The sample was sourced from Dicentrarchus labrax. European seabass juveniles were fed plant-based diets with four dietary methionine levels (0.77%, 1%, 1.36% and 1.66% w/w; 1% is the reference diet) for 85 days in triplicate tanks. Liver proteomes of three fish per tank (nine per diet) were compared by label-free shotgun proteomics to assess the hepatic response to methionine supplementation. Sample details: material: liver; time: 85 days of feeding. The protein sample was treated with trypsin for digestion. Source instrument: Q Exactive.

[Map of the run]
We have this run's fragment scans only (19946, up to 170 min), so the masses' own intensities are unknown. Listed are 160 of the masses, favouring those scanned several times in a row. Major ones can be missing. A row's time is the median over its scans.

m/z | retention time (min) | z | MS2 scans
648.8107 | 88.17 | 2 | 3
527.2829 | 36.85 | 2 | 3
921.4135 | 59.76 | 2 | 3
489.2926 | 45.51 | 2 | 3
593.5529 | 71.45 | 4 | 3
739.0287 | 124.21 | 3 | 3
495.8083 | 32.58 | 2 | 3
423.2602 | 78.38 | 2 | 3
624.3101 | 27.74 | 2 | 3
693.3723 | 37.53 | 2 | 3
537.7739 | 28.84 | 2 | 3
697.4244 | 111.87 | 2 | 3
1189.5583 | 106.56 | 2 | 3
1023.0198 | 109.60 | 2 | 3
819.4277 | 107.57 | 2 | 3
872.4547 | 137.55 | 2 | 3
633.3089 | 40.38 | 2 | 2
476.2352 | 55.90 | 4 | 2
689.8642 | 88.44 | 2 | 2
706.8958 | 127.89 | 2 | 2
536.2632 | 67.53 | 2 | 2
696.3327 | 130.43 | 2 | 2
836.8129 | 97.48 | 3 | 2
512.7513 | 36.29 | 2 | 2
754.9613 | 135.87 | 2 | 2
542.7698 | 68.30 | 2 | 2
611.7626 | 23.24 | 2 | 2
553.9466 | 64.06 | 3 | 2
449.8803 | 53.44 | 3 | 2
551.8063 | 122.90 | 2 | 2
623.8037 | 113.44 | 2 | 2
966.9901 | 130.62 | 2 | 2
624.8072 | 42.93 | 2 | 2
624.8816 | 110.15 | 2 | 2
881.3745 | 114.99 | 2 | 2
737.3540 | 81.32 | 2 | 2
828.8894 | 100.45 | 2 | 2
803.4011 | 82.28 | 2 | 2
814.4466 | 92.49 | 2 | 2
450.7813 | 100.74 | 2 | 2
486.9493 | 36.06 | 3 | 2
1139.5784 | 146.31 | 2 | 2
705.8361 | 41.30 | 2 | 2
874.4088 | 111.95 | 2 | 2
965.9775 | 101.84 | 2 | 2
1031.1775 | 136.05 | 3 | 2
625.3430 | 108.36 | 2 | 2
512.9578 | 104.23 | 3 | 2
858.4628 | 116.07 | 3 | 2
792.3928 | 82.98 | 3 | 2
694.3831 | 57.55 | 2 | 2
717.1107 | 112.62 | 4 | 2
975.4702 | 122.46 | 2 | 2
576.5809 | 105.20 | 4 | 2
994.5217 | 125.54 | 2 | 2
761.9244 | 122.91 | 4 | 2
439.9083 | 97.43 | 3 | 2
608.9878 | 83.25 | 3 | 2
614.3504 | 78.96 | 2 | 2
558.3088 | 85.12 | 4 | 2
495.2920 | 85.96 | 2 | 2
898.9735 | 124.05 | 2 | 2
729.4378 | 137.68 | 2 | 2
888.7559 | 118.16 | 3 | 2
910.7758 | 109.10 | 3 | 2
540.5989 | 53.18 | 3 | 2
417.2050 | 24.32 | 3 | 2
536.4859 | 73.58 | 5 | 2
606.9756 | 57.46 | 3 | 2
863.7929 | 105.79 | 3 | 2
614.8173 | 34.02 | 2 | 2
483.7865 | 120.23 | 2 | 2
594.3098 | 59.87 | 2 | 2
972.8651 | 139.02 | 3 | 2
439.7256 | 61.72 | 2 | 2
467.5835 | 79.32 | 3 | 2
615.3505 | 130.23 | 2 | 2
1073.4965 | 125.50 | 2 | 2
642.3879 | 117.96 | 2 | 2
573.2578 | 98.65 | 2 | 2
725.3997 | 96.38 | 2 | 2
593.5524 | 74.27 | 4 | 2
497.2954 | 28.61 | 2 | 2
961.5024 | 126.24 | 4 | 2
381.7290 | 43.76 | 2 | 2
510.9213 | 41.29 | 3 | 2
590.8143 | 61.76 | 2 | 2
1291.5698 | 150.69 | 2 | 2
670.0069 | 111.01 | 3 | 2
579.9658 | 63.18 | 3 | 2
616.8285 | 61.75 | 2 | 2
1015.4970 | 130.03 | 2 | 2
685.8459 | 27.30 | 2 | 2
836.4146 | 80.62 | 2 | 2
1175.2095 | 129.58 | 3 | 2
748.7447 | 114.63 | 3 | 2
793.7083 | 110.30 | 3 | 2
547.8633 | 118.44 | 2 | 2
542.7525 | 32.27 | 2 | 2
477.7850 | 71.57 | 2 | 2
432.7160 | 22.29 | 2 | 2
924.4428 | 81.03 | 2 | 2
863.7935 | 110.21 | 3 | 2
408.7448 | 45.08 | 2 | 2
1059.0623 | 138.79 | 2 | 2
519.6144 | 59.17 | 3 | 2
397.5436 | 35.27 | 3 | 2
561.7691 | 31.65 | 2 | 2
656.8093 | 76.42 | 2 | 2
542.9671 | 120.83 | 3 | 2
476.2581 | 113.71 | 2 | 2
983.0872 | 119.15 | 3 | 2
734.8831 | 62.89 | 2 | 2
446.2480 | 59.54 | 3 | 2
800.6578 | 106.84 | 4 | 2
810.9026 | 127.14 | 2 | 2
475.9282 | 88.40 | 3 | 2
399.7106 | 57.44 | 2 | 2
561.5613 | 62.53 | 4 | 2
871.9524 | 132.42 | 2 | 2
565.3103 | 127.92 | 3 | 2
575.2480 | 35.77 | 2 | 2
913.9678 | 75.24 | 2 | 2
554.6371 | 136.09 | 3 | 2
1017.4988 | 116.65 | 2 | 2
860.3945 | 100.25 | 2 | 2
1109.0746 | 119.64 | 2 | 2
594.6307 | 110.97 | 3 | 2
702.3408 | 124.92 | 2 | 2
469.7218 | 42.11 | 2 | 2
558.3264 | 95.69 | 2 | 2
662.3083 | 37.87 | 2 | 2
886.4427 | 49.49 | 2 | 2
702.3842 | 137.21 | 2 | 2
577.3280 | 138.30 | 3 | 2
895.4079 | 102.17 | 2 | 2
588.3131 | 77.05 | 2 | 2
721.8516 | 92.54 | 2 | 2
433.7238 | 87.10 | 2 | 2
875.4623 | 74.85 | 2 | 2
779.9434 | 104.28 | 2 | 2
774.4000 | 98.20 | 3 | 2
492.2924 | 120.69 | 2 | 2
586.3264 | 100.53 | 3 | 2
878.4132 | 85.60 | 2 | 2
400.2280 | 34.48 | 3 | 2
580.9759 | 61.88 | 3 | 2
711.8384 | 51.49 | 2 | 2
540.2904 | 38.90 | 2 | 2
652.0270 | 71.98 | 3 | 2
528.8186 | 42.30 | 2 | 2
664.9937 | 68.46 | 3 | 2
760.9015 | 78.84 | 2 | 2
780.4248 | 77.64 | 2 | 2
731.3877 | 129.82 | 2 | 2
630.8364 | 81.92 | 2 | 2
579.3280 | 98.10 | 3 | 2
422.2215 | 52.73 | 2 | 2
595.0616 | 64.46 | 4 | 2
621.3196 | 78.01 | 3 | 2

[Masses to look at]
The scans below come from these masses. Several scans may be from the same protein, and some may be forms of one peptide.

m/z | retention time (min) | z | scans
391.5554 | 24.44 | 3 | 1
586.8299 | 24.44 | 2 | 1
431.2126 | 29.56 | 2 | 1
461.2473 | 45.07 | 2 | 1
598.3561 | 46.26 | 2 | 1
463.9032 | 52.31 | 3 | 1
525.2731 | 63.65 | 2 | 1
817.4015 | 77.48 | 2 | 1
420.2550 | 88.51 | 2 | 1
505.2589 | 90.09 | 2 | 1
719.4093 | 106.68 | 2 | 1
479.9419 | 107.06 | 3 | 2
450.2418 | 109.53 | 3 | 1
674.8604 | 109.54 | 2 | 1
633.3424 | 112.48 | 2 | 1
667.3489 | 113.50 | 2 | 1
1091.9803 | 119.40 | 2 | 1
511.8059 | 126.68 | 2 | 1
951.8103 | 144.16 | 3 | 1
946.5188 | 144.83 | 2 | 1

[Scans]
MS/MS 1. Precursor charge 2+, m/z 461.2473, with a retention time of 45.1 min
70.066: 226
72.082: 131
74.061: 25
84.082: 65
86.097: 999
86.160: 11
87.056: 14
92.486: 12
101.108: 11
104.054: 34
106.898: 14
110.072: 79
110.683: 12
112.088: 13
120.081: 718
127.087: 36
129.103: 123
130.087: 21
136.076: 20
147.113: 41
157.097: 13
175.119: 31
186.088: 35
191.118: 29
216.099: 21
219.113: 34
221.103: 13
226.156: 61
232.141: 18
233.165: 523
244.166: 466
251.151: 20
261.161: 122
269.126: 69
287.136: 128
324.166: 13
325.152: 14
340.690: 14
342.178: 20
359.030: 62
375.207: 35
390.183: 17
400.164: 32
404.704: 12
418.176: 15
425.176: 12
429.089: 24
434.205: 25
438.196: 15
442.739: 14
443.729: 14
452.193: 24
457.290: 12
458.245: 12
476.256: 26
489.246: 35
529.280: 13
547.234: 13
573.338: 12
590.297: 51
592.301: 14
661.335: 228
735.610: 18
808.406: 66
Proposed peptide: LFANTMPK (99%)
Protein: Dimethylglycine dehydrogenase, mitochondrial (dmgdh, A0A8C4DC00)
Labelled peaks:
70.066: 226 = Imm-P
72.082: 131 = ?
74.061: 25 = Imm-T
84.082: 65 = Imm-K-NH3
86.097: 999 = Imm-L/I
86.160: 11 = ?
87.056: 14 = Imm-N
92.486: 12 = ?
101.108: 11 = Imm-K
104.054: 34 = Imm-M
106.898: 14 = ?
110.072: 79 = ?
110.683: 12 = ?
112.088: 13 = ?
120.081: 718 = Imm-F
127.087: 36 = ?
129.103: 123 = y1-H2O
130.087: 21 = y1-NH3
136.076: 20 = ?
147.113: 41 = y1
157.097: 13 = ?
175.119: 31 = ?
186.088: 35 = int(AN)
191.118: 29 = int(FA-CO)
216.099: 21 = int(NT)
219.113: 34 = int(FA)
221.103: 13 = ?
226.156: 61 = y2-H2O
232.141: 18 = ?
233.165: 523 = a2
244.166: 466 = y2
251.151: 20 = ?
261.161: 122 = b2
269.126: 69 = ?
287.136: 128 = y5-NH3^2
324.166: 13 = ?
325.152: 14 = ?
340.690: 14 = ?
342.178: 20 = ?
359.030: 62 = ?
375.207: 35 = y3
390.183: 17 = ?
400.164: 32 = ?
404.704: 12 = y7^2
418.176: 15 = int(ANTM)
425.176: 12 = ?
429.089: 24 = ?
434.205: 25 = int(FANT)
438.196: 15 = ?
442.739: 14 = ?
443.729: 14 = ?
452.193: 24 = ?
457.290: 12 = ?
458.245: 12 = y4-H2O
476.256: 26 = y4
489.246: 35 = ?
529.280: 13 = b5-H2O
547.234: 13 = ?
573.338: 12 = ?
590.297: 51 = y5
592.301: 14 = ?
661.335: 228 = y6
735.610: 18 = ?
808.406: 66 = y7

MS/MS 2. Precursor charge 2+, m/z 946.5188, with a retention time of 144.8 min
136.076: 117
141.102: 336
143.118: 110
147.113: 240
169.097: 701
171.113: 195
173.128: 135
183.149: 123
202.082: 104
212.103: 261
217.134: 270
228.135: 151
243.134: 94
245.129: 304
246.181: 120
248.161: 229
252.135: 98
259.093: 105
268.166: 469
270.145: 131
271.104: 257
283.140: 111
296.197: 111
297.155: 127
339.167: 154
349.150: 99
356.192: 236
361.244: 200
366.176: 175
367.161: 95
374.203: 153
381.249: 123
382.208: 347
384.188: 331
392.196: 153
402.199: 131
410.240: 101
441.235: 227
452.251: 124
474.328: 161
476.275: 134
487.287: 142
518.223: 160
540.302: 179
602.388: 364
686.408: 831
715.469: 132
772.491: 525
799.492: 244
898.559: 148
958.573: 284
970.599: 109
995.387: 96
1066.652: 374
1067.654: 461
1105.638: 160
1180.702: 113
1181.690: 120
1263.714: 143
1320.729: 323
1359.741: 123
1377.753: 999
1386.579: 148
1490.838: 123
Proposed peptide: IGGSSIGGGTFWGLGALLTK (99%)
Protein: 4'-phosphopantetheine phosphatase (pank4, A0A8C4IEZ1)
Labelled peaks:
136.076: 117 = ?
141.102: 336 = ?
143.118: 110 = a2
147.113: 240 = y1
169.097: 701 = ?
171.113: 195 = b2
173.128: 135 = ?
183.149: 123 = ?
202.082: 104 = int(GGS)
212.103: 261 = ?
217.134: 270 = ?
228.135: 151 = b3
243.134: 94 = ?
245.129: 304 = ?
246.181: 120 = ?
248.161: 229 = y2
252.135: 98 = ?
259.093: 105 = ?
268.166: 469 = ?
270.145: 131 = ?
271.104: 257 = ?
283.140: 111 = ?
296.197: 111 = ?
297.155: 127 = b4-H2O
339.167: 154 = ?
349.150: 99 = ?
356.192: 236 = ?
361.244: 200 = y3
366.176: 175 = ?
367.161: 95 = ?
374.203: 153 = a5
381.249: 123 = ?
382.208: 347 = ?
384.188: 331 = b5-H2O
392.196: 153 = ?
402.199: 131 = b5
410.240: 101 = ?
441.235: 227 = ?
452.251: 124 = ?
474.328: 161 = y4
476.275: 134 = ?
487.287: 142 = ?
518.223: 160 = ?
540.302: 179 = ?
602.388: 364 = y6
686.408: 831 = ?
715.469: 132 = y7
772.491: 525 = y8
799.492: 244 = ?
898.559: 148 = ?
958.573: 284 = y9
970.599: 109 = ?
995.387: 96 = ?
1066.652: 374 = ?
1067.654: 461 = ?
1105.638: 160 = y10
1180.702: 113 = ?
1181.690: 120 = ?
1263.714: 143 = y12
1320.729: 323 = y13
1359.741: 123 = y14-H2O
1377.753: 999 = y14
1386.579: 148 = ?
1490.838: 123 = y15

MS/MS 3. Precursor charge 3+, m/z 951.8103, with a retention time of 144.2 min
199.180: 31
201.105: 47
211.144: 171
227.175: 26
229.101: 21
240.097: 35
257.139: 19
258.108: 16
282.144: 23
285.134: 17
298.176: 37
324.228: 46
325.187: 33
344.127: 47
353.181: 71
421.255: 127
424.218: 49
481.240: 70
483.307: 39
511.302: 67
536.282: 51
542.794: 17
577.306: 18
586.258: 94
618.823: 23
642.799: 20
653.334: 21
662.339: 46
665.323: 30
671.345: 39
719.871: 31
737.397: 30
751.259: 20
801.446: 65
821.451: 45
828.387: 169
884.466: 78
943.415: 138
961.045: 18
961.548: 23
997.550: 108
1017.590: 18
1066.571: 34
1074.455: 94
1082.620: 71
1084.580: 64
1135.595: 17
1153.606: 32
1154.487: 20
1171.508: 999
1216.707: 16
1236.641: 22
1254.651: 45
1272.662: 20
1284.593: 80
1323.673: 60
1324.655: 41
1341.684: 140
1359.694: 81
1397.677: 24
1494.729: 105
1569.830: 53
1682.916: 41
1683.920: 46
Proposed peptide: unknown

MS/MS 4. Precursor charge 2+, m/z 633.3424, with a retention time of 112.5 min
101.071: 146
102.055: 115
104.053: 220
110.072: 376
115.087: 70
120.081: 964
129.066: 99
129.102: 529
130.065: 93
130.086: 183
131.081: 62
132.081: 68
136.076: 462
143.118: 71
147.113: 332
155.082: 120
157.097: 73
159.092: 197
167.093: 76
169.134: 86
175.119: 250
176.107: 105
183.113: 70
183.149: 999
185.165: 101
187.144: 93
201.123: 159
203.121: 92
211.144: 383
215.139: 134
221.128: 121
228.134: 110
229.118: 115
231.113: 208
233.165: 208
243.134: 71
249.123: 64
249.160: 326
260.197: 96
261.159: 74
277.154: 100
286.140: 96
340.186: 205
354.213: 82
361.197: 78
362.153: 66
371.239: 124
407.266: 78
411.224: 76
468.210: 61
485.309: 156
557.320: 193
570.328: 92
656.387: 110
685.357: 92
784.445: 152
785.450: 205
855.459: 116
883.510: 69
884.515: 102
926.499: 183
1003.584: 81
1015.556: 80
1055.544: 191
Proposed peptide: PLEAGLDYFIK (99%)
Protein: Dimethylglycine dehydrogenase, mitochondrial (dmgdh, A0A8C4DC00)
Labelled peaks:
101.071: 146 = int(AG-CO)
102.055: 115 = Imm-E
104.053: 220 = ?
110.072: 376 = ?
115.087: 70 = ?
120.081: 964 = Imm-F
129.066: 99 = int(AG)
129.102: 529 = y1-H2O
130.065: 93 = ?
130.086: 183 = y1-NH3
131.081: 62 = ?
132.081: 68 = ?
136.076: 462 = Imm-Y
143.118: 71 = ?
147.113: 332 = y1
155.082: 120 = ?
157.097: 73 = ?
159.092: 197 = ?
167.093: 76 = ?
169.134: 86 = ?
175.119: 250 = ?
176.107: 105 = ?
183.113: 70 = ?
183.149: 999 = a2
185.165: 101 = ?
187.144: 93 = ?
201.123: 159 = int(LD-CO)
203.121: 92 = ?
211.144: 383 = b2
215.139: 134 = int(LE-CO)
221.128: 121 = ?
228.134: 110 = ?
229.118: 115 = int(LD)
231.113: 208 = ?
233.165: 208 = int(FI-CO)
243.134: 71 = int(LE)
249.123: 64 = ?
249.160: 326 = ?
260.197: 96 = y2
261.159: 74 = int(FI)
277.154: 100 = ?
286.140: 96 = int(GLD)
340.186: 205 = b3
354.213: 82 = ?
361.197: 78 = ?
362.153: 66 = ?
371.239: 124 = ?
407.266: 78 = y3
411.224: 76 = b4
468.210: 61 = ?
485.309: 156 = ?
557.320: 193 = ?
570.328: 92 = y4
656.387: 110 = ?
685.357: 92 = y5
784.445: 152 = ?
785.450: 205 = ?
855.459: 116 = y7
883.510: 69 = ?
884.515: 102 = ?
926.499: 183 = y8
1003.584: 81 = ?
1015.556: 80 = ?
1055.544: 191 = y9

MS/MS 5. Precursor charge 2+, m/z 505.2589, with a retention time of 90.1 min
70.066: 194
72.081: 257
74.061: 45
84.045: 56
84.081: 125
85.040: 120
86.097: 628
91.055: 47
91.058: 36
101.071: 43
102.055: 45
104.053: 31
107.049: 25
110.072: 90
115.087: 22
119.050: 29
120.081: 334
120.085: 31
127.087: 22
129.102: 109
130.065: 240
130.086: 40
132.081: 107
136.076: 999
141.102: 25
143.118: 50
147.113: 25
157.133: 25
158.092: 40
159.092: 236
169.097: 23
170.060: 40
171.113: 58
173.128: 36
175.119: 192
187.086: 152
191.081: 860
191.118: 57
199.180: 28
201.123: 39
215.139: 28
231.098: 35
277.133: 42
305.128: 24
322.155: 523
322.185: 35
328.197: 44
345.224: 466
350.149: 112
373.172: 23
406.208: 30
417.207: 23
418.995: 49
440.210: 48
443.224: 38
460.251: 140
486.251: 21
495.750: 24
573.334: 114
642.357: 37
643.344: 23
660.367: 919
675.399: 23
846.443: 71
Proposed peptide: YWSIDGLR (99%)
Protein: Vitamin K-dependent gamma-carboxylase (ggcx, A0A8C4GZB5)
Labelled peaks:
70.066: 194 = ?
72.081: 257 = ?
74.061: 45 = ?
84.045: 56 = ?
84.081: 125 = ?
85.040: 120 = ?
86.097: 628 = Imm-L/I
91.055: 47 = ?
91.058: 36 = ?
101.071: 43 = ?
102.055: 45 = ?
104.053: 31 = ?
107.049: 25 = ?
110.072: 90 = ?
115.087: 22 = ?
119.050: 29 = ?
120.081: 334 = ?
120.085: 31 = ?
127.087: 22 = ?
129.102: 109 = ?
130.065: 240 = ?
130.086: 40 = ?
132.081: 107 = ?
136.076: 999 = Imm-Y
141.102: 25 = ?
143.118: 50 = int(GL-CO)
147.113: 25 = ?
157.133: 25 = ?
158.092: 40 = y1-NH3
159.092: 236 = Imm-W
169.097: 23 = ?
170.060: 40 = ?
171.113: 58 = int(GL)
173.128: 36 = int(SI-CO)
175.119: 192 = y1
187.086: 152 = ?
191.081: 860 = ?
191.118: 57 = ?
199.180: 28 = ?
201.123: 39 = int(SI)
215.139: 28 = ?
231.098: 35 = ?
277.133: 42 = ?
305.128: 24 = ?
322.155: 523 = a2
322.185: 35 = ?
328.197: 44 = y3-NH3
345.224: 466 = y3
350.149: 112 = b2
373.172: 23 = int(SIDG)
406.208: 30 = ?
417.207: 23 = ?
418.995: 49 = ?
440.210: 48 = ?
443.224: 38 = y4-NH3
460.251: 140 = y4
486.251: 21 = ?
495.750: 24 = ?
573.334: 114 = y5
642.357: 37 = y6-H2O
643.344: 23 = y6-NH3
660.367: 919 = y6
675.399: 23 = ?
846.443: 71 = y7

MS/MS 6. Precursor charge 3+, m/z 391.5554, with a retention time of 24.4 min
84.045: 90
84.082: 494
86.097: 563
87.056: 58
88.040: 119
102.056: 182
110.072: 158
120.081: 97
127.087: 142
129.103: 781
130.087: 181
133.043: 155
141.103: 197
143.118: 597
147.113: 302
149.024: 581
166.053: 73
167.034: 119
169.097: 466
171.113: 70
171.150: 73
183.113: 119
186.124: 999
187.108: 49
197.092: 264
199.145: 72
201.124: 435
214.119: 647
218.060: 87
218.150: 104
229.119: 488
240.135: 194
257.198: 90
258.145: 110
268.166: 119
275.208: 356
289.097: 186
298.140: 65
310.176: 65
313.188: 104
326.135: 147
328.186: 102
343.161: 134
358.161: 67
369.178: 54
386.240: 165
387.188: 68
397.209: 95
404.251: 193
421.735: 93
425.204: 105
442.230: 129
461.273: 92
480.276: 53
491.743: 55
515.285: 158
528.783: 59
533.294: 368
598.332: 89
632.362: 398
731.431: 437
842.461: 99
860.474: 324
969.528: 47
Proposed peptide: VNVEVVEEKK (99%)
Protein: Vitamin K-dependent gamma-carboxylase (ggcx, A0A8C4GZB5)
Labelled peaks:
84.045: 90 = Imm-E-H2O
84.082: 494 = Imm-K-NH3
86.097: 563 = ?
87.056: 58 = Imm-N
88.040: 119 = ?
102.056: 182 = Imm-E
110.072: 158 = ?
120.081: 97 = ?
127.087: 142 = ?
129.103: 781 = y1-H2O
130.087: 181 = y1-NH3
133.043: 155 = ?
141.103: 197 = ?
143.118: 597 = ?
147.113: 302 = y1
149.024: 581 = ?
166.053: 73 = ?
167.034: 119 = ?
169.097: 466 = ?
171.113: 70 = ?
171.150: 73 = int(VV-CO)
183.113: 119 = ?
186.124: 999 = a2
187.108: 49 = ?
197.092: 264 = b2-NH3
199.145: 72 = int(VV)
201.124: 435 = int(VE-CO)
214.119: 647 = b2
218.060: 87 = ?
218.150: 104 = ?
229.119: 488 = int(VE)
240.135: 194 = ?
257.198: 90 = y2-H2O
258.145: 110 = y4-H2O^2
268.166: 119 = ?
275.208: 356 = y2
289.097: 186 = ?
298.140: 65 = ?
310.176: 65 = int(VEV-H2O)
313.188: 104 = b3
326.135: 147 = ?
328.186: 102 = int(VEV)
343.161: 134 = int(NVE)
358.161: 67 = int(VEE)
369.178: 54 = int(EEK-H2O)
386.240: 165 = y3-H2O
387.188: 68 = int(EEK)
397.209: 95 = ?
404.251: 193 = y3
421.735: 93 = y7-H2O^2
425.204: 105 = b4-NH3
442.230: 129 = b4
461.273: 92 = ?
480.276: 53 = y8^2
491.743: 55 = ?
515.285: 158 = y4-H2O
528.783: 59 = y9-NH3^2
533.294: 368 = y4
598.332: 89 = ?
632.362: 398 = y5
731.431: 437 = y6
842.461: 99 = y7-H2O
860.474: 324 = y7
969.528: 47 = ?

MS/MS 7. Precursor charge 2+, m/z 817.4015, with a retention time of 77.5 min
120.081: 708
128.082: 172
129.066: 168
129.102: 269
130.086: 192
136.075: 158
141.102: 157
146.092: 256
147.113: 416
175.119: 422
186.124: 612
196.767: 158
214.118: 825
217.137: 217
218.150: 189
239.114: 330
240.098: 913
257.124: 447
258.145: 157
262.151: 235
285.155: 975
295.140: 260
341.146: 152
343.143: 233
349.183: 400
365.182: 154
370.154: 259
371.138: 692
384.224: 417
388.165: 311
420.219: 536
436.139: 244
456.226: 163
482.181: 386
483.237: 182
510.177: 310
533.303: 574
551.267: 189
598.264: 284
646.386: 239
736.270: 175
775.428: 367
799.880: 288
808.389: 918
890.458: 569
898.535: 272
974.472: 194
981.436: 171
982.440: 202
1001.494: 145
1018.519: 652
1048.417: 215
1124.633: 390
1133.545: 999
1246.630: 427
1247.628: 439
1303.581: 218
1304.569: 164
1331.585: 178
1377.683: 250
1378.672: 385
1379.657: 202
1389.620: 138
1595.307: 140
Proposed peptide: QQMLDQDELLASSR (90%)
Protein: Kinesin-like protein (LOC127361604, A0A8C4HBH8)
Labelled peaks:
120.081: 708 = ?
128.082: 172 = ?
129.066: 168 = ?
129.102: 269 = ?
130.086: 192 = ?
136.075: 158 = ?
141.102: 157 = ?
146.092: 256 = ?
147.113: 416 = ?
175.119: 422 = y1
186.124: 612 = ?
196.767: 158 = ?
214.118: 825 = ?
217.137: 217 = ?
218.150: 189 = ?
239.114: 330 = b2-H2O
240.098: 913 = b2-NH3
257.124: 447 = b2
258.145: 157 = ?
262.151: 235 = y2
285.155: 975 = ?
295.140: 260 = ?
341.146: 152 = ?
343.143: 233 = ?
349.183: 400 = y3
365.182: 154 = ?
370.154: 259 = b3-H2O
371.138: 692 = b3-NH3
384.224: 417 = ?
388.165: 311 = b3
420.219: 536 = y4
436.139: 244 = ?
456.226: 163 = ?
482.181: 386 = ?
483.237: 182 = b4-H2O
510.177: 310 = ?
533.303: 574 = y5
551.267: 189 = ?
598.264: 284 = b5-H2O
646.386: 239 = y6
736.270: 175 = ?
775.428: 367 = y7
799.880: 288 = ?
808.389: 918 = precursor-H2O^2
890.458: 569 = y8
898.535: 272 = ?
974.472: 194 = ?
981.436: 171 = ?
982.440: 202 = ?
1001.494: 145 = y9-NH3
1018.519: 652 = y9
1048.417: 215 = ?
1124.633: 390 = ?
1133.545: 999 = y10
1246.630: 427 = y11
1247.628: 439 = y11 M+1
1303.581: 218 = ?
1304.569: 164 = ?
1331.585: 178 = ?
1377.683: 250 = ?
1378.672: 385 = ?
1379.657: 202 = ?
1389.620: 138 = ?
1595.307: 140 = ?

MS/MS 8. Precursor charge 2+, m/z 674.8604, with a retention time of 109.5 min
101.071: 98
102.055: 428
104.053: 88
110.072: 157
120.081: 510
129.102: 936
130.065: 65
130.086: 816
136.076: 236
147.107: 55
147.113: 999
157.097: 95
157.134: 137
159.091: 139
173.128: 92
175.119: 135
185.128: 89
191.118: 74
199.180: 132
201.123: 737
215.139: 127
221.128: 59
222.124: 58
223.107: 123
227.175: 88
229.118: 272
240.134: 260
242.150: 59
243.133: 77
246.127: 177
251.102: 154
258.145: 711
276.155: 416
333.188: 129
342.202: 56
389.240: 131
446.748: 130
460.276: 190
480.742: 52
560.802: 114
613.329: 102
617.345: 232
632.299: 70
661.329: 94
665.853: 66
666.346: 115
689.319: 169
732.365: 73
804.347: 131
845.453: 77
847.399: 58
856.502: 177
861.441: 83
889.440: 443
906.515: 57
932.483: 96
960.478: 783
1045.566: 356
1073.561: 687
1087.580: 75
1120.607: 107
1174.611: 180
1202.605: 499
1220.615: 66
Proposed peptide: DLLDRFEALEK (99%)
Protein: glutathione transferase (A0A8C4HZ74)
Labelled peaks:
101.071: 98 = ?
102.055: 428 = Imm-E
104.053: 88 = ?
110.072: 157 = ?
120.081: 510 = Imm-F
129.102: 936 = y1-H2O
130.065: 65 = ?
130.086: 816 = y1-NH3
136.076: 236 = ?
147.107: 55 = ?
147.113: 999 = y1
157.097: 95 = ?
157.134: 137 = int(AL-CO)
159.091: 139 = ?
173.128: 92 = ?
175.119: 135 = ?
185.128: 89 = int(AL)
191.118: 74 = ?
199.180: 132 = int(LL-CO)
201.123: 737 = a2
215.139: 127 = int(LE-CO)
221.128: 59 = ?
222.124: 58 = ?
223.107: 123 = ?
227.175: 88 = int(LL)
229.118: 272 = b2
240.134: 260 = ?
242.150: 59 = ?
243.133: 77 = int(LE)
246.127: 177 = ?
251.102: 154 = ?
258.145: 711 = y2-H2O
276.155: 416 = y2
333.188: 129 = ?
342.202: 56 = b3
389.240: 131 = y3
446.748: 130 = y7^2
460.276: 190 = y4
480.742: 52 = b8^2
560.802: 114 = y9^2
613.329: 102 = b5
617.345: 232 = y10^2
632.299: 70 = ?
661.329: 94 = ?
665.853: 66 = precursor-H2O^2
666.346: 115 = precursor-NH3^2
689.319: 169 = ?
732.365: 73 = ?
804.347: 131 = ?
845.453: 77 = ?
847.399: 58 = ?
856.502: 177 = ?
861.441: 83 = a7
889.440: 443 = b7
906.515: 57 = ?
932.483: 96 = a8
960.478: 783 = b8
1045.566: 356 = a9
1073.561: 687 = b9
1087.580: 75 = ?
1120.607: 107 = y9
1174.611: 180 = a10
1202.605: 499 = b10
1220.615: 66 = ?

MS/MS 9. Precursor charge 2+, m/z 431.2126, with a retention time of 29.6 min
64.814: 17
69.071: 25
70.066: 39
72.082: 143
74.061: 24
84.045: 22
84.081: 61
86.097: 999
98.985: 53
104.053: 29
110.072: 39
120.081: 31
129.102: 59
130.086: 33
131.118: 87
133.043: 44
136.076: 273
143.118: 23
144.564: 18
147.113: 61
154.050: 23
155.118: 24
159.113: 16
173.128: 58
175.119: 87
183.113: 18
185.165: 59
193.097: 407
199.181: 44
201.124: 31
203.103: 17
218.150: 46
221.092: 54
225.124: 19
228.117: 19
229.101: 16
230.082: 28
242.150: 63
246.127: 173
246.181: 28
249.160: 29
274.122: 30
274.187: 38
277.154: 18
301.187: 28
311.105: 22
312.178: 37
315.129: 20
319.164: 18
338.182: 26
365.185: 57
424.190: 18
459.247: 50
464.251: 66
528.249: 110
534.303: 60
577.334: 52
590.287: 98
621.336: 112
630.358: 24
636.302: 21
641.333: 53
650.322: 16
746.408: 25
Proposed peptide: GYIYM[Oxidation]AK (99%)
Protein: Cathepsin La (A0A8C4NVS4)
Labelled peaks:
64.814: 17 = ?
69.071: 25 = ?
70.066: 39 = ?
72.082: 143 = ?
74.061: 24 = ?
84.045: 22 = ?
84.081: 61 = Imm-K-NH3
86.097: 999 = Imm-L/I
98.985: 53 = ?
104.053: 29 = Imm-M
110.072: 39 = ?
120.081: 31 = ?
129.102: 59 = y1-H2O
130.086: 33 = y1-NH3
131.118: 87 = ?
133.043: 44 = ?
136.076: 273 = Imm-Y
143.118: 23 = ?
144.564: 18 = ?
147.113: 61 = y1
154.050: 23 = ?
155.118: 24 = ?
159.113: 16 = ?
173.128: 58 = ?
175.119: 87 = ?
183.113: 18 = ?
185.165: 59 = ?
193.097: 407 = a2
199.181: 44 = ?
201.124: 31 = y2-NH3
203.103: 17 = ?
218.150: 46 = y2
221.092: 54 = b2
225.124: 19 = ?
228.117: 19 = ?
229.101: 16 = ?
230.082: 28 = ?
242.150: 63 = ?
246.127: 173 = ?
246.181: 28 = ?
249.160: 29 = int(YI-CO)
274.122: 30 = ?
274.187: 38 = ?
277.154: 18 = int(YI)
301.187: 28 = y3-CH4SO
311.105: 22 = int(YM[Oxidation])
312.178: 37 = ?
315.129: 20 = ?
319.164: 18 = ?
338.182: 26 = ?
365.185: 57 = y3
424.190: 18 = int(IYM[Oxidation])
459.247: 50 = ?
464.251: 66 = y4-CH4SO
528.249: 110 = y4
534.303: 60 = ?
577.334: 52 = y5-CH4SO
590.287: 98 = ?
621.336: 112 = ?
630.358: 24 = ?
636.302: 21 = ?
641.333: 53 = y5
650.322: 16 = ?
746.408: 25 = ?

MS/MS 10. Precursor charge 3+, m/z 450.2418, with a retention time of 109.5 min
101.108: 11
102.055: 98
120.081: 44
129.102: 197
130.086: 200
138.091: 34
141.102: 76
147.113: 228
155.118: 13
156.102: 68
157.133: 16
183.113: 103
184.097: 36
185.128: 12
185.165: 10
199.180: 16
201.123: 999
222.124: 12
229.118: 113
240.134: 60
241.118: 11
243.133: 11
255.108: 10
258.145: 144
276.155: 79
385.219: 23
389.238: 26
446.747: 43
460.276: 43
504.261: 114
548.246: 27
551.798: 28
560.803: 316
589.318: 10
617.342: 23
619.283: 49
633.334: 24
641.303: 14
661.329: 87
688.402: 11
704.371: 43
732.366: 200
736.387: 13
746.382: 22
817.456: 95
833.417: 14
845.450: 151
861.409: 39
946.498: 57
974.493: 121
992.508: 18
The same neutral mass as scan 8, at another charge and at about the same time. Shared peaks include scan 8's b2, y1, y2, y3, y4, y7^2, y9^2 and y10^2.
Proposed peptide: DLLDRFEALEK (99%)
Protein: glutathione transferase (A0A8C4HZ74)
Labelled peaks:
101.108: 11 = Imm-K
102.055: 98 = Imm-E
120.081: 44 = Imm-F
129.102: 197 = y1-H2O
130.086: 200 = y1-NH3
138.091: 34 = ?
141.102: 76 = ?
147.113: 228 = y1
155.118: 13 = ?
156.102: 68 = ?
157.133: 16 = int(AL-CO)
183.113: 103 = ?
184.097: 36 = ?
185.128: 12 = int(AL)
185.165: 10 = ?
199.180: 16 = ?
201.123: 999 = a2
222.124: 12 = ?
229.118: 113 = b2
240.134: 60 = ?
241.118: 11 = ?
243.133: 11 = int(LE)
255.108: 10 = ?
258.145: 144 = y2-H2O
276.155: 79 = y2
385.219: 23 = int(LDR)
389.238: 26 = y3
446.747: 43 = y7^2
460.276: 43 = y4
504.261: 114 = y8^2
548.246: 27 = int(DRFE)
551.798: 28 = y9-H2O^2
560.803: 316 = y9^2
589.318: 10 = y5
617.342: 23 = y10^2
619.283: 49 = ?
633.334: 24 = ?
641.303: 14 = ?
661.329: 87 = ?
688.402: 11 = ?
704.371: 43 = ?
732.366: 200 = ?
736.387: 13 = y6
746.382: 22 = ?
817.456: 95 = ?
833.417: 14 = ?
845.450: 151 = ?
861.409: 39 = ?
946.498: 57 = ?
974.493: 121 = ?
992.508: 18 = ?

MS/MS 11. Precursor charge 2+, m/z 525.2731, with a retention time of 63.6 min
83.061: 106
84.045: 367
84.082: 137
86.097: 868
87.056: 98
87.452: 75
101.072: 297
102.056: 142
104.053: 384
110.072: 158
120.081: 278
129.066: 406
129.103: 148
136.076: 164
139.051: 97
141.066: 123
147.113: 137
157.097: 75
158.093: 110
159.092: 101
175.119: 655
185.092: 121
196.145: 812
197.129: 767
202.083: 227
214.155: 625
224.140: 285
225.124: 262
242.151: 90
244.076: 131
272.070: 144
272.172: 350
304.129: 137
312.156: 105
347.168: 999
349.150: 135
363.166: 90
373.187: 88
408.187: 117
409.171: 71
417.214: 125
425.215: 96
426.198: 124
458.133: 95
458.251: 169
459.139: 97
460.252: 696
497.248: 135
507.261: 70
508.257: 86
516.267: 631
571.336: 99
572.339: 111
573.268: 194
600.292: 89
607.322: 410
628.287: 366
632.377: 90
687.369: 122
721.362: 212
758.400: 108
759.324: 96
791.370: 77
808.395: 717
Proposed peptide: QLSNFLGDR (99%)
Protein: glutathione transferase (A0A8C4HZ74)
Labelled peaks:
83.061: 106 = ?
84.045: 367 = Imm-Q-NH3
84.082: 137 = ?
86.097: 868 = Imm-L/I
87.056: 98 = Imm-N
87.452: 75 = ?
101.072: 297 = a1
102.056: 142 = ?
104.053: 384 = ?
110.072: 158 = ?
120.081: 278 = Imm-F
129.066: 406 = ?
129.103: 148 = ?
136.076: 164 = ?
139.051: 97 = ?
141.066: 123 = ?
147.113: 137 = ?
157.097: 75 = ?
158.093: 110 = y1-NH3
159.092: 101 = ?
175.119: 655 = y1
185.092: 121 = ?
196.145: 812 = ?
197.129: 767 = ?
202.083: 227 = int(SN)
214.155: 625 = a2
224.140: 285 = b2-H2O
225.124: 262 = b2-NH3
242.151: 90 = b2
244.076: 131 = ?
272.070: 144 = ?
272.172: 350 = ?
304.129: 137 = ?
312.156: 105 = b3-NH3
347.168: 999 = y3
349.150: 135 = int(SNF)
363.166: 90 = ?
373.187: 88 = ?
408.187: 117 = ?
409.171: 71 = ?
417.214: 125 = ?
425.215: 96 = b4-H2O
426.198: 124 = b4-NH3
458.133: 95 = ?
458.251: 169 = ?
459.139: 97 = ?
460.252: 696 = y4
497.248: 135 = ?
507.261: 70 = ?
508.257: 86 = ?
516.267: 631 = precursor-H2O^2
571.336: 99 = ?
572.339: 111 = ?
573.268: 194 = b5-NH3
600.292: 89 = ?
607.322: 410 = y5
628.287: 366 = ?
632.377: 90 = ?
687.369: 122 = ?
721.362: 212 = y6
758.400: 108 = ?
759.324: 96 = ?
791.370: 77 = y7-NH3
808.395: 717 = y7

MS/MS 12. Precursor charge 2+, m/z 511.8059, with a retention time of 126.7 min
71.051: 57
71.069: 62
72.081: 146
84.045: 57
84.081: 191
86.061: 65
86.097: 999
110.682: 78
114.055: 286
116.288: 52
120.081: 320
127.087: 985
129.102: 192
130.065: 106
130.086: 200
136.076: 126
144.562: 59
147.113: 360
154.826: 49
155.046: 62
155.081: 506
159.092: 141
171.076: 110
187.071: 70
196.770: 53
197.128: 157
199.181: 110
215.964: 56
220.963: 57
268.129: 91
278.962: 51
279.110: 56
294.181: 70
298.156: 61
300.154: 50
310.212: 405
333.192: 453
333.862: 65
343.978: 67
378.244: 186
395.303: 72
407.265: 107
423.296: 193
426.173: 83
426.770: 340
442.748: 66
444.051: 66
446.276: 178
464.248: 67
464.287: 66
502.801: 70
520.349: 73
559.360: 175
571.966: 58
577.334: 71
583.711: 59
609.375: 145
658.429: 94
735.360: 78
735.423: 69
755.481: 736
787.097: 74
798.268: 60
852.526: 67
Proposed peptide: [Acetyl]-AGPPVIIWK (99%)
Protein: Ketimine reductase mu-crystallin (CRYM, E6ZGP4)
Labelled peaks:
71.051: 57 = ?
71.069: 62 = ?
72.081: 146 = Imm-V
84.045: 57 = ?
84.081: 191 = Imm-K-NH3
86.061: 65 = a1
86.097: 999 = Imm-L/I
110.682: 78 = ?
114.055: 286 = b1
116.288: 52 = ?
120.081: 320 = ?
127.087: 985 = int(GP-CO)
129.102: 192 = y1-H2O
130.065: 106 = ?
130.086: 200 = y1-NH3
136.076: 126 = ?
144.562: 59 = ?
147.113: 360 = y1
154.826: 49 = ?
155.046: 62 = ?
155.081: 506 = int(GP)
159.092: 141 = Imm-W
171.076: 110 = b2
187.071: 70 = ?
196.770: 53 = ?
197.128: 157 = int(PV)
199.181: 110 = ?
215.964: 56 = ?
220.963: 57 = ?
268.129: 91 = b3
278.962: 51 = ?
279.110: 56 = ?
294.181: 70 = int(PPV)
298.156: 61 = ?
300.154: 50 = ?
310.212: 405 = int(PVI)
333.192: 453 = y2
333.862: 65 = ?
343.978: 67 = ?
378.244: 186 = y6^2
395.303: 72 = ?
407.265: 107 = int(PPVI)
423.296: 193 = int(PVII)
426.173: 83 = ?
426.770: 340 = y7^2
442.748: 66 = ?
444.051: 66 = ?
446.276: 178 = y3
464.248: 67 = b5
464.287: 66 = ?
502.801: 70 = precursor-H2O^2
520.349: 73 = int(PPVII)
559.360: 175 = y4
571.966: 58 = ?
577.334: 71 = b6
583.711: 59 = ?
609.375: 145 = int(PVIIW)
658.429: 94 = y5
735.360: 78 = ?
735.423: 69 = ?
755.481: 736 = y6
787.097: 74 = ?
798.268: 60 = ?
852.526: 67 = y7

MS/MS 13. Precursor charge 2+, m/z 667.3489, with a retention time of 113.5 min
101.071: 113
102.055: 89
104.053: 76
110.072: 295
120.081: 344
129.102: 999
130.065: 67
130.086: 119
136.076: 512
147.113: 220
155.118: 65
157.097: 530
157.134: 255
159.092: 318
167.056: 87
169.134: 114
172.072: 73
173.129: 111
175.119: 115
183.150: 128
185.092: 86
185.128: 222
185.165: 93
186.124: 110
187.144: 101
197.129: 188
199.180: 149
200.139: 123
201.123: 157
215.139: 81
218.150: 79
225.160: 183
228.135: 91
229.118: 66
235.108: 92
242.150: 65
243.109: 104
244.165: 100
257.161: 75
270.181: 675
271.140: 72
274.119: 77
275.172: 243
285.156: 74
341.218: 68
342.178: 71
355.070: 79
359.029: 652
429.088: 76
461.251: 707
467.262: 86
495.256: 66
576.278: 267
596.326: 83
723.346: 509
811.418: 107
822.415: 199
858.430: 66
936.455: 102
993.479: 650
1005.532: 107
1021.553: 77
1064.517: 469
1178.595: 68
Proposed peptide: GVLAGNVFDWGAK (99%)
Protein: 4'-phosphopantetheine phosphatase (pank4, A0A8C4IEZ1)
Labelled peaks:
101.071: 113 = ?
102.055: 89 = ?
104.053: 76 = ?
110.072: 295 = ?
120.081: 344 = Imm-F
129.102: 999 = a2
130.065: 67 = ?
130.086: 119 = y1-NH3
136.076: 512 = ?
147.113: 220 = y1
155.118: 65 = ?
157.097: 530 = b2
157.134: 255 = int(LA-CO)
159.092: 318 = Imm-W
167.056: 87 = ?
169.134: 114 = ?
172.072: 73 = int(GN)
173.129: 111 = ?
175.119: 115 = ?
183.150: 128 = ?
185.092: 86 = ?
185.128: 222 = int(LA)
185.165: 93 = ?
186.124: 110 = ?
187.144: 101 = ?
197.129: 188 = ?
199.180: 149 = ?
200.139: 123 = y2-H2O
201.123: 157 = y2-NH3
215.139: 81 = ?
218.150: 79 = y2
225.160: 183 = ?
228.135: 91 = ?
229.118: 66 = ?
235.108: 92 = ?
242.150: 65 = int(LAG)
243.109: 104 = int(AGN)
244.165: 100 = ?
257.161: 75 = y3-H2O
270.181: 675 = b3
271.140: 72 = int(GNV)
274.119: 77 = ?
275.172: 243 = y3
285.156: 74 = ?
341.218: 68 = b4
342.178: 71 = int(AGNV)
355.070: 79 = ?
359.029: 652 = ?
429.088: 76 = ?
461.251: 707 = y4
467.262: 86 = ?
495.256: 66 = b6-NH3
576.278: 267 = y5
596.326: 83 = ?
723.346: 509 = y6
811.418: 107 = ?
822.415: 199 = y7
858.430: 66 = ?
936.455: 102 = y8
993.479: 650 = y9
1005.532: 107 = ?
1021.553: 77 = ?
1064.517: 469 = y10
1178.595: 68 = ?

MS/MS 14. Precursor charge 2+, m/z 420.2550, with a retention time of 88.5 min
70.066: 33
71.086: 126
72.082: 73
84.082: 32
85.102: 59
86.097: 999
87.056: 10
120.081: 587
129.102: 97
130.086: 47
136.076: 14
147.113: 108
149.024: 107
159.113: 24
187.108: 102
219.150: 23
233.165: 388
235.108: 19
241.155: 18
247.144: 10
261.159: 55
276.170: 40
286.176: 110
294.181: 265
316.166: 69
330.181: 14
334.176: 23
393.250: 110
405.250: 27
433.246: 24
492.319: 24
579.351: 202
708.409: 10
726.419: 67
Proposed peptide: LFSVVFK (99%)
Protein: 4'-phosphopantetheine phosphatase (pank4, A0A8C4IEZ1)
Labelled peaks:
70.066: 33 = ?
71.086: 126 = ?
72.082: 73 = Imm-V
84.082: 32 = Imm-K-NH3
85.102: 59 = ?
86.097: 999 = Imm-L/I
87.056: 10 = ?
120.081: 587 = Imm-F
129.102: 97 = y1-H2O
130.086: 47 = y1-NH3
136.076: 14 = ?
147.113: 108 = y1
149.024: 107 = ?
159.113: 24 = int(SV-CO)
187.108: 102 = int(SV)
219.150: 23 = int(VF-CO)
233.165: 388 = a2
235.108: 19 = int(FS)
241.155: 18 = ?
247.144: 10 = int(VF)
261.159: 55 = b2
276.170: 40 = y2-H2O
286.176: 110 = int(SVV)
294.181: 265 = y2
316.166: 69 = int(FSV-H2O)
330.181: 14 = b3-H2O
334.176: 23 = int(FSV)
393.250: 110 = y3
405.250: 27 = ?
433.246: 24 = int(FSVV)
492.319: 24 = y4
579.351: 202 = y5
708.409: 10 = y6-H2O
726.419: 67 = y6

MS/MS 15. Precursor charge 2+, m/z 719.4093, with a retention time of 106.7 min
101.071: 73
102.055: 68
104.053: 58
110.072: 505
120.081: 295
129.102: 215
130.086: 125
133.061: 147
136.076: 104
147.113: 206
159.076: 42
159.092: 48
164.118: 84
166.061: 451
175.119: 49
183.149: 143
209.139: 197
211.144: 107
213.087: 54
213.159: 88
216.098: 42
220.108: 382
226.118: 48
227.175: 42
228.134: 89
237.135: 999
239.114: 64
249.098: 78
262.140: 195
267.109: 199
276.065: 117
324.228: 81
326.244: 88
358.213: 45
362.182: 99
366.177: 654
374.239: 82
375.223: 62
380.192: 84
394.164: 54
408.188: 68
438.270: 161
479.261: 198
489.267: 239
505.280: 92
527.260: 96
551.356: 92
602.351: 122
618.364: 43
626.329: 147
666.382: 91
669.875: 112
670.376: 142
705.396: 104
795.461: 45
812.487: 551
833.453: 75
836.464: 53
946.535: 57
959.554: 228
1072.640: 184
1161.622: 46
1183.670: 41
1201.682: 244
Proposed peptide: VHELFPLLNIDK (99%)
Protein: Dimethylglycine dehydrogenase, mitochondrial (dmgdh, A0A8C4DC00)
Labelled peaks:
101.071: 73 = ?
102.055: 68 = Imm-E
104.053: 58 = ?
110.072: 505 = Imm-H
120.081: 295 = Imm-F
129.102: 215 = y1-H2O
130.086: 125 = y1-NH3
133.061: 147 = ?
136.076: 104 = ?
147.113: 206 = y1
159.076: 42 = ?
159.092: 48 = ?
164.118: 84 = ?
166.061: 451 = ?
175.119: 49 = ?
183.149: 143 = int(PL-CO)
209.139: 197 = a2
211.144: 107 = int(PL)
213.087: 54 = ?
213.159: 88 = ?
216.098: 42 = ?
220.108: 382 = ?
226.118: 48 = ?
227.175: 42 = int(LL)
228.134: 89 = int(LN)
237.135: 999 = b2
239.114: 64 = int(HE-CO)
249.098: 78 = int(HE-H2O)
262.140: 195 = y2
267.109: 199 = int(HE)
276.065: 117 = ?
324.228: 81 = int(PLL)
326.244: 88 = ?
358.213: 45 = int(LFP)
362.182: 99 = int(HEL-H2O)
366.177: 654 = b3
374.239: 82 = ?
375.223: 62 = y3
380.192: 84 = int(HEL)
394.164: 54 = ?
408.188: 68 = ?
438.270: 161 = int(PLLN)
479.261: 198 = b4
489.267: 239 = y4
505.280: 92 = ?
527.260: 96 = int(HELF)
551.356: 92 = int(PLLNI)
602.351: 122 = y5
618.364: 43 = ?
626.329: 147 = b5
666.382: 91 = int(PLLNID)
669.875: 112 = y11^2
670.376: 142 = y11^2 M+1
705.396: 104 = ?
795.461: 45 = y7-NH3
812.487: 551 = y7
833.453: 75 = ?
836.464: 53 = b7
946.535: 57 = ?
959.554: 228 = y8
1072.640: 184 = y9
1161.622: 46 = ?
1183.670: 41 = y10-H2O
1201.682: 244 = y10

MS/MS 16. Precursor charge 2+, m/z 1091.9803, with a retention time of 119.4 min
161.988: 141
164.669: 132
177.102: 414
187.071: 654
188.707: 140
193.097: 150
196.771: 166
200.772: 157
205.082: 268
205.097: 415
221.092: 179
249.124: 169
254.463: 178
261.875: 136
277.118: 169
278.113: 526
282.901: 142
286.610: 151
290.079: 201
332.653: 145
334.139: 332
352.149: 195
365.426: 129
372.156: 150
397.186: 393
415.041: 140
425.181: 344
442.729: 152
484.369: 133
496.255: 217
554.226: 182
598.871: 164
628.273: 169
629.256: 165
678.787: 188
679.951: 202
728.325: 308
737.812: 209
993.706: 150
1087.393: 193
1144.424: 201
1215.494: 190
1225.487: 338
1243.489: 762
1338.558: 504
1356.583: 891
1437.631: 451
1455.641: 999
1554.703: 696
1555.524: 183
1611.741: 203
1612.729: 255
Proposed peptide: EC[Carbamidomethyl]SSEELDHGVLVVGYGFEG (99%)
Protein: Cathepsin La (A0A8C4NVS4)
Labelled peaks:
161.988: 141 = ?
164.669: 132 = ?
177.102: 414 = int(GF-CO)
187.071: 654 = y2-H2O
188.707: 140 = ?
193.097: 150 = int(GY-CO)
196.771: 166 = ?
200.772: 157 = ?
205.082: 268 = y2
205.097: 415 = int(GF)
221.092: 179 = int(GY)
249.124: 169 = int(FE-CO)
254.463: 178 = ?
261.875: 136 = ?
277.118: 169 = int(FE)
278.113: 526 = int(GYG)
282.901: 142 = ?
286.610: 151 = ?
290.079: 201 = b2
332.653: 145 = ?
334.139: 332 = y3-H2O
352.149: 195 = y3
365.426: 129 = ?
372.156: 150 = ?
397.186: 393 = ?
415.041: 140 = ?
425.181: 344 = int(GYGF)
442.729: 152 = ?
484.369: 133 = ?
496.255: 217 = ?
554.226: 182 = y5-H2O
598.871: 164 = ?
628.273: 169 = ?
629.256: 165 = y6
678.787: 188 = b12^2
679.951: 202 = ?
728.325: 308 = y7
737.812: 209 = ?
993.706: 150 = ?
1087.393: 193 = b9
1144.424: 201 = b10
1215.494: 190 = a11
1225.487: 338 = b11-H2O
1243.489: 762 = b11
1338.558: 504 = b12-H2O
1356.583: 891 = b12
1437.631: 451 = b13-H2O
1455.641: 999 = b13
1554.703: 696 = b14
1555.524: 183 = ?
1611.741: 203 = b15
1612.729: 255 = ?

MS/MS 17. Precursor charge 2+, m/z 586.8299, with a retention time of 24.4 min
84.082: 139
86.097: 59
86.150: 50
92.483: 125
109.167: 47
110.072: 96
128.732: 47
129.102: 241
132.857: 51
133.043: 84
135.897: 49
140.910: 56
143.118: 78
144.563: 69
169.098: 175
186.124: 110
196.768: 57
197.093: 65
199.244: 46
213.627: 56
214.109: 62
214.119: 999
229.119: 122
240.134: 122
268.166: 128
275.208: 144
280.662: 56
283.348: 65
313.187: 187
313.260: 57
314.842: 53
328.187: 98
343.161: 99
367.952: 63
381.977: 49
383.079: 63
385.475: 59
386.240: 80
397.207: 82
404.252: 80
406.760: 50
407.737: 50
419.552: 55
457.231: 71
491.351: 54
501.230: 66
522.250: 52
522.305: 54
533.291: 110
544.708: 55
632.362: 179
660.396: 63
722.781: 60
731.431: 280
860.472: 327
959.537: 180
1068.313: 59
Same neutral mass as scan 6, at another charge and at about the same time. Shared peaks include that scan's b2, b3, y2, y3, y4, y5, y6 and y7.
Proposed peptide: VNVEVVEEKK (99%)
Protein: Vitamin K-dependent gamma-carboxylase (ggcx, A0A8C4GZB5)
Labelled peaks:
84.082: 139 = Imm-K-NH3
86.097: 59 = ?
86.150: 50 = ?
92.483: 125 = ?
109.167: 47 = ?
110.072: 96 = ?
128.732: 47 = ?
129.102: 241 = y1-H2O
132.857: 51 = ?
133.043: 84 = ?
135.897: 49 = ?
140.910: 56 = ?
143.118: 78 = ?
144.563: 69 = ?
169.098: 175 = ?
186.124: 110 = a2
196.768: 57 = ?
197.093: 65 = b2-NH3
199.244: 46 = ?
213.627: 56 = ?
214.109: 62 = ?
214.119: 999 = b2
229.119: 122 = int(VE)
240.134: 122 = ?
268.166: 128 = ?
275.208: 144 = y2
280.662: 56 = ?
283.348: 65 = ?
313.187: 187 = b3
313.260: 57 = ?
314.842: 53 = ?
328.187: 98 = int(VEV)
343.161: 99 = int(NVE)
367.952: 63 = ?
381.977: 49 = ?
383.079: 63 = ?
385.475: 59 = ?
386.240: 80 = y3-H2O
397.207: 82 = ?
404.252: 80 = y3
406.760: 50 = ?
407.737: 50 = ?
419.552: 55 = ?
457.231: 71 = int(EVVE)
491.351: 54 = ?
501.230: 66 = ?
522.250: 52 = ?
522.305: 54 = ?
533.291: 110 = y4
544.708: 55 = ?
632.362: 179 = y5
660.396: 63 = ?
722.781: 60 = ?
731.431: 280 = y6
860.472: 327 = y7
959.537: 180 = y8
1068.313: 59 = ?

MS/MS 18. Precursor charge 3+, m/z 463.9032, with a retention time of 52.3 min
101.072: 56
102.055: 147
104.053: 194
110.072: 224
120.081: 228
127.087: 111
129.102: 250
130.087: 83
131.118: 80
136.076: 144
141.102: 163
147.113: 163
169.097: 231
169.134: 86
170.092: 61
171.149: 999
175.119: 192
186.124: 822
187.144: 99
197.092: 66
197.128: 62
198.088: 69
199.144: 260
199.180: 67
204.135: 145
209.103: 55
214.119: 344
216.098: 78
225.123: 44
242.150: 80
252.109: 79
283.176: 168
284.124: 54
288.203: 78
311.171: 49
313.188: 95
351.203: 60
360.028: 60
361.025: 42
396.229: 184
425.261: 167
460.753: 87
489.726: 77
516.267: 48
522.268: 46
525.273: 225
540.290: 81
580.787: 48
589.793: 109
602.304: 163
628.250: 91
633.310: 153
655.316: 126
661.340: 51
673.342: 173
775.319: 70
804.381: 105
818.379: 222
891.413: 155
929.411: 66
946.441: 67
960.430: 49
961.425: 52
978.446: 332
Proposed peptide: VVNVSSMAHNFGK (99%)
Protein: Dehydrogenase/reductase (SDR family) member 13b.1 (LOC127362367, A0A8C4E8Y3)
Labelled peaks:
101.072: 56 = ?
102.055: 147 = ?
104.053: 194 = Imm-M
110.072: 224 = Imm-H
120.081: 228 = Imm-F
127.087: 111 = ?
129.102: 250 = y1-H2O
130.087: 83 = y1-NH3
131.118: 80 = ?
136.076: 144 = ?
141.102: 163 = ?
147.113: 163 = y1
169.097: 231 = ?
169.134: 86 = ?
170.092: 61 = ?
171.149: 999 = a2
175.119: 192 = ?
186.124: 822 = y2-H2O
187.144: 99 = ?
197.092: 66 = ?
197.128: 62 = ?
198.088: 69 = ?
199.144: 260 = b2
199.180: 67 = ?
204.135: 145 = y2
209.103: 55 = ?
214.119: 344 = ?
216.098: 78 = ?
225.123: 44 = ?
242.150: 80 = ?
252.109: 79 = ?
283.176: 168 = ?
284.124: 54 = ?
288.203: 78 = ?
311.171: 49 = ?
313.188: 95 = b3
351.203: 60 = y3
360.028: 60 = ?
361.025: 42 = ?
396.229: 184 = ?
425.261: 167 = ?
460.753: 87 = ?
489.726: 77 = y9^2
516.267: 48 = ?
522.268: 46 = ?
525.273: 225 = ?
540.290: 81 = ?
580.787: 48 = ?
589.793: 109 = ?
602.304: 163 = y5
628.250: 91 = ?
633.310: 153 = ?
655.316: 126 = ?
661.340: 51 = ?
673.342: 173 = y6
775.319: 70 = ?
804.381: 105 = y7
818.379: 222 = ?
891.413: 155 = y8
929.411: 66 = ?
946.441: 67 = ?
960.430: 49 = y9-H2O
961.425: 52 = y9-NH3
978.446: 332 = y9

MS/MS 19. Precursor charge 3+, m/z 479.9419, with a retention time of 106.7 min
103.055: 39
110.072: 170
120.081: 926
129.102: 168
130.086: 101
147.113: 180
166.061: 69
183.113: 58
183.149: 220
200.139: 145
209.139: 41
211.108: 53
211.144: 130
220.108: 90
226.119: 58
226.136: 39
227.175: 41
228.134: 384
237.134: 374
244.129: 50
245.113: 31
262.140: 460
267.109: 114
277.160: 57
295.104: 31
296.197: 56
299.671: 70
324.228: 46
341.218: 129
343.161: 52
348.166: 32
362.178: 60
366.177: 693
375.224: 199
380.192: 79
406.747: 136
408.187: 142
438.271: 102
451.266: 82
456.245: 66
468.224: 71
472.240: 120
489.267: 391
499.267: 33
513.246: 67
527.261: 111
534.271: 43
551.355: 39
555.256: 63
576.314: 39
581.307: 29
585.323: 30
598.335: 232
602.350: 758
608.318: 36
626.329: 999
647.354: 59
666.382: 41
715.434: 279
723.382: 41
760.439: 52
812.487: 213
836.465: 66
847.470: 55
The same neutral mass as scan 15, at another charge and at about the same time. Recurring here: scan 15's b5, b7, y1, y2, y3, y4, y5 and y7.
Proposed peptide: VHELFPLLNIDK (98%)
Protein: Dimethylglycine dehydrogenase, mitochondrial (dmgdh, A0A8C4DC00)
Labelled peaks:
103.055: 39 = ?
110.072: 170 = Imm-H
120.081: 926 = Imm-F
129.102: 168 = y1-H2O
130.086: 101 = y1-NH3
147.113: 180 = y1
166.061: 69 = ?
183.113: 58 = ?
183.149: 220 = int(PL-CO)
200.139: 145 = int(LN-CO)
209.139: 41 = a2
211.108: 53 = ?
211.144: 130 = int(PL)
220.108: 90 = ?
226.119: 58 = ?
226.136: 39 = ?
227.175: 41 = int(LL)
228.134: 384 = int(LN)
237.134: 374 = b2
244.129: 50 = y2-H2O
245.113: 31 = y2-NH3
262.140: 460 = y2
267.109: 114 = int(HE)
277.160: 57 = ?
295.104: 31 = ?
296.197: 56 = ?
299.671: 70 = ?
324.228: 46 = int(PLL)
341.218: 129 = int(LLN)
343.161: 52 = int(NID)
348.166: 32 = b3-H2O
362.178: 60 = ?
366.177: 693 = b3
375.224: 199 = y3
380.192: 79 = int(HEL)
406.747: 136 = y7^2
408.187: 142 = ?
438.271: 102 = int(PLLN)
451.266: 82 = ?
456.245: 66 = int(LNID)
468.224: 71 = ?
472.240: 120 = y4-NH3
489.267: 391 = y4
499.267: 33 = ?
513.246: 67 = ?
527.261: 111 = int(HELF)
534.271: 43 = ?
551.355: 39 = int(PLLNI)
555.256: 63 = ?
576.314: 39 = ?
581.307: 29 = ?
585.323: 30 = y5-NH3
598.335: 232 = a5
602.350: 758 = y5
608.318: 36 = b5-H2O
626.329: 999 = b5
647.354: 59 = ?
666.382: 41 = int(PLLNID)
715.434: 279 = y6
723.382: 41 = b6
760.439: 52 = ?
812.487: 213 = y7
836.465: 66 = b7
847.470: 55 = ?

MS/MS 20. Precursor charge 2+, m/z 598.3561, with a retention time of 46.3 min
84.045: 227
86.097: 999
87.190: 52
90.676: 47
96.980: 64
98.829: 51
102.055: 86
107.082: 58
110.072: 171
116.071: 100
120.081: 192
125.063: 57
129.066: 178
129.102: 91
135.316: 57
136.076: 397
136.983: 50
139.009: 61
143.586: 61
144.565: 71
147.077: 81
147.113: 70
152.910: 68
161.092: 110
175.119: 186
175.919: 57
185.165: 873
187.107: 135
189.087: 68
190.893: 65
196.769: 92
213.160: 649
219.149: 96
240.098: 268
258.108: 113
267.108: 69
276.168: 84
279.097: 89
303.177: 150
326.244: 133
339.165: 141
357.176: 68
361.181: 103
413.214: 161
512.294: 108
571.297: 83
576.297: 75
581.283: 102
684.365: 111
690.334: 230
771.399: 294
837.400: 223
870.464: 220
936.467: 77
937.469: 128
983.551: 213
Proposed peptide: IVIVSSLAHEK (99%)
Protein: Retinol dehydrogenase 11 (LOC127351669, A0A8C4I411)
Labelled peaks:
84.045: 227 = Imm-E-H2O
86.097: 999 = Imm-L/I
87.190: 52 = ?
90.676: 47 = ?
96.980: 64 = ?
98.829: 51 = ?
102.055: 86 = Imm-E
107.082: 58 = ?
110.072: 171 = Imm-H
116.071: 100 = ?
120.081: 192 = ?
125.063: 57 = ?
129.066: 178 = ?
129.102: 91 = y1-H2O
135.316: 57 = ?
136.076: 397 = ?
136.983: 50 = ?
139.009: 61 = ?
143.586: 61 = ?
144.565: 71 = ?
147.077: 81 = ?
147.113: 70 = y1
152.910: 68 = ?
161.092: 110 = ?
175.119: 186 = ?
175.919: 57 = ?
185.165: 873 = a2
187.107: 135 = int(VS)
189.087: 68 = ?
190.893: 65 = ?
196.769: 92 = ?
213.160: 649 = b2
219.149: 96 = ?
240.098: 268 = ?
258.108: 113 = ?
267.108: 69 = int(HE)
276.168: 84 = ?
279.097: 89 = ?
303.177: 150 = ?
326.244: 133 = b3
339.165: 141 = ?
357.176: 68 = ?
361.181: 103 = ?
413.214: 161 = y3
512.294: 108 = ?
571.297: 83 = ?
576.297: 75 = ?
581.283: 102 = ?
684.365: 111 = y6
690.334: 230 = ?
771.399: 294 = y7
837.400: 223 = ?
870.464: 220 = y8
936.467: 77 = ?
937.469: 128 = ?
983.551: 213 = y9

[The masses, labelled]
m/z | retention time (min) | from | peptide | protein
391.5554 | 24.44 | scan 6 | VNVEVVEEKK | ggcx
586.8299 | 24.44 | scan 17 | VNVEVVEEKK | ggcx
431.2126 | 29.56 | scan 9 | GYIYM[Oxidation]AK | Cathepsin La (A0A8C4NVS4)
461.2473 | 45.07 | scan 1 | LFANTMPK | dmgdh
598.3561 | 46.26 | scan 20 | IVIVSSLAHEK | Retinol dehydrogenase 11 (A0A8C4I411)
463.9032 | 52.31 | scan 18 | VVNVSSMAHNFGK | Dehydrogenase/reductase (SDR family) member 13b.1 (A0A8C4E8Y3)
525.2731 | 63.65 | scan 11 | QLSNFLGDR | glutathione transferase (A0A8C4HZ74)
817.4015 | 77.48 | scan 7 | QQMLDQDELLASSR | Kinesin-like protein (A0A8C4HBH8)
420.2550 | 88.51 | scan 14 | LFSVVFK | pank4
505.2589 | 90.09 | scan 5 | YWSIDGLR | ggcx
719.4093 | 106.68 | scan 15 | VHELFPLLNIDK | dmgdh
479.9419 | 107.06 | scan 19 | VHELFPLLNIDK | dmgdh
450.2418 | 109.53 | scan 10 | DLLDRFEALEK | glutathione transferase (A0A8C4HZ74)
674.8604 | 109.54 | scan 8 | DLLDRFEALEK | glutathione transferase (A0A8C4HZ74)
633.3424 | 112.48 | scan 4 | PLEAGLDYFIK | dmgdh
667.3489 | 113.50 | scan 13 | GVLAGNVFDWGAK | pank4
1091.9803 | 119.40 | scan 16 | EC[Carbamidomethyl]SSEELDHGVLVVGYGFEG | Cathepsin La (A0A8C4NVS4)
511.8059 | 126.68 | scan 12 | [Acetyl]-AGPPVIIWK | CRYM
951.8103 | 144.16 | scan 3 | unassigned | -
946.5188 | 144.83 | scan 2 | IGGSSIGGGTFWGLGALLTK | pank4

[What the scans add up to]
- Scans 1, 4, 15 and 19: 3 peptides of Dimethylglycine dehydrogenase, mitochondrial (dmgdh, A0A8C4DC00). These scans cover residues 174-185, 559-566 and 742-752 of its 870 residues.
- Scans 2, 13 and 14: 3 peptides of 4'-phosphopantetheine phosphatase (pank4, A0A8C4IEZ1). These scans cover residues 210-229, 558-570 and 759-765 of its 783 residues.
- Scans 5, 6 and 17: 2 peptides of Vitamin K-dependent gamma-carboxylase (ggcx, A0A8C4GZB5). These scans cover residues 183-190 and 576-585 of its 763 residues.
- Scans 8, 10 and 11: 2 peptides of glutathione transferase (A0A8C4HZ74). These scans cover residues 125-133 and 171-181 of its 208 residues.
- Scans 9 and 16: 2 peptides of Cathepsin La (A0A8C4NVS4). These scans cover residues 276-295 and 318-324 of its 341 residues.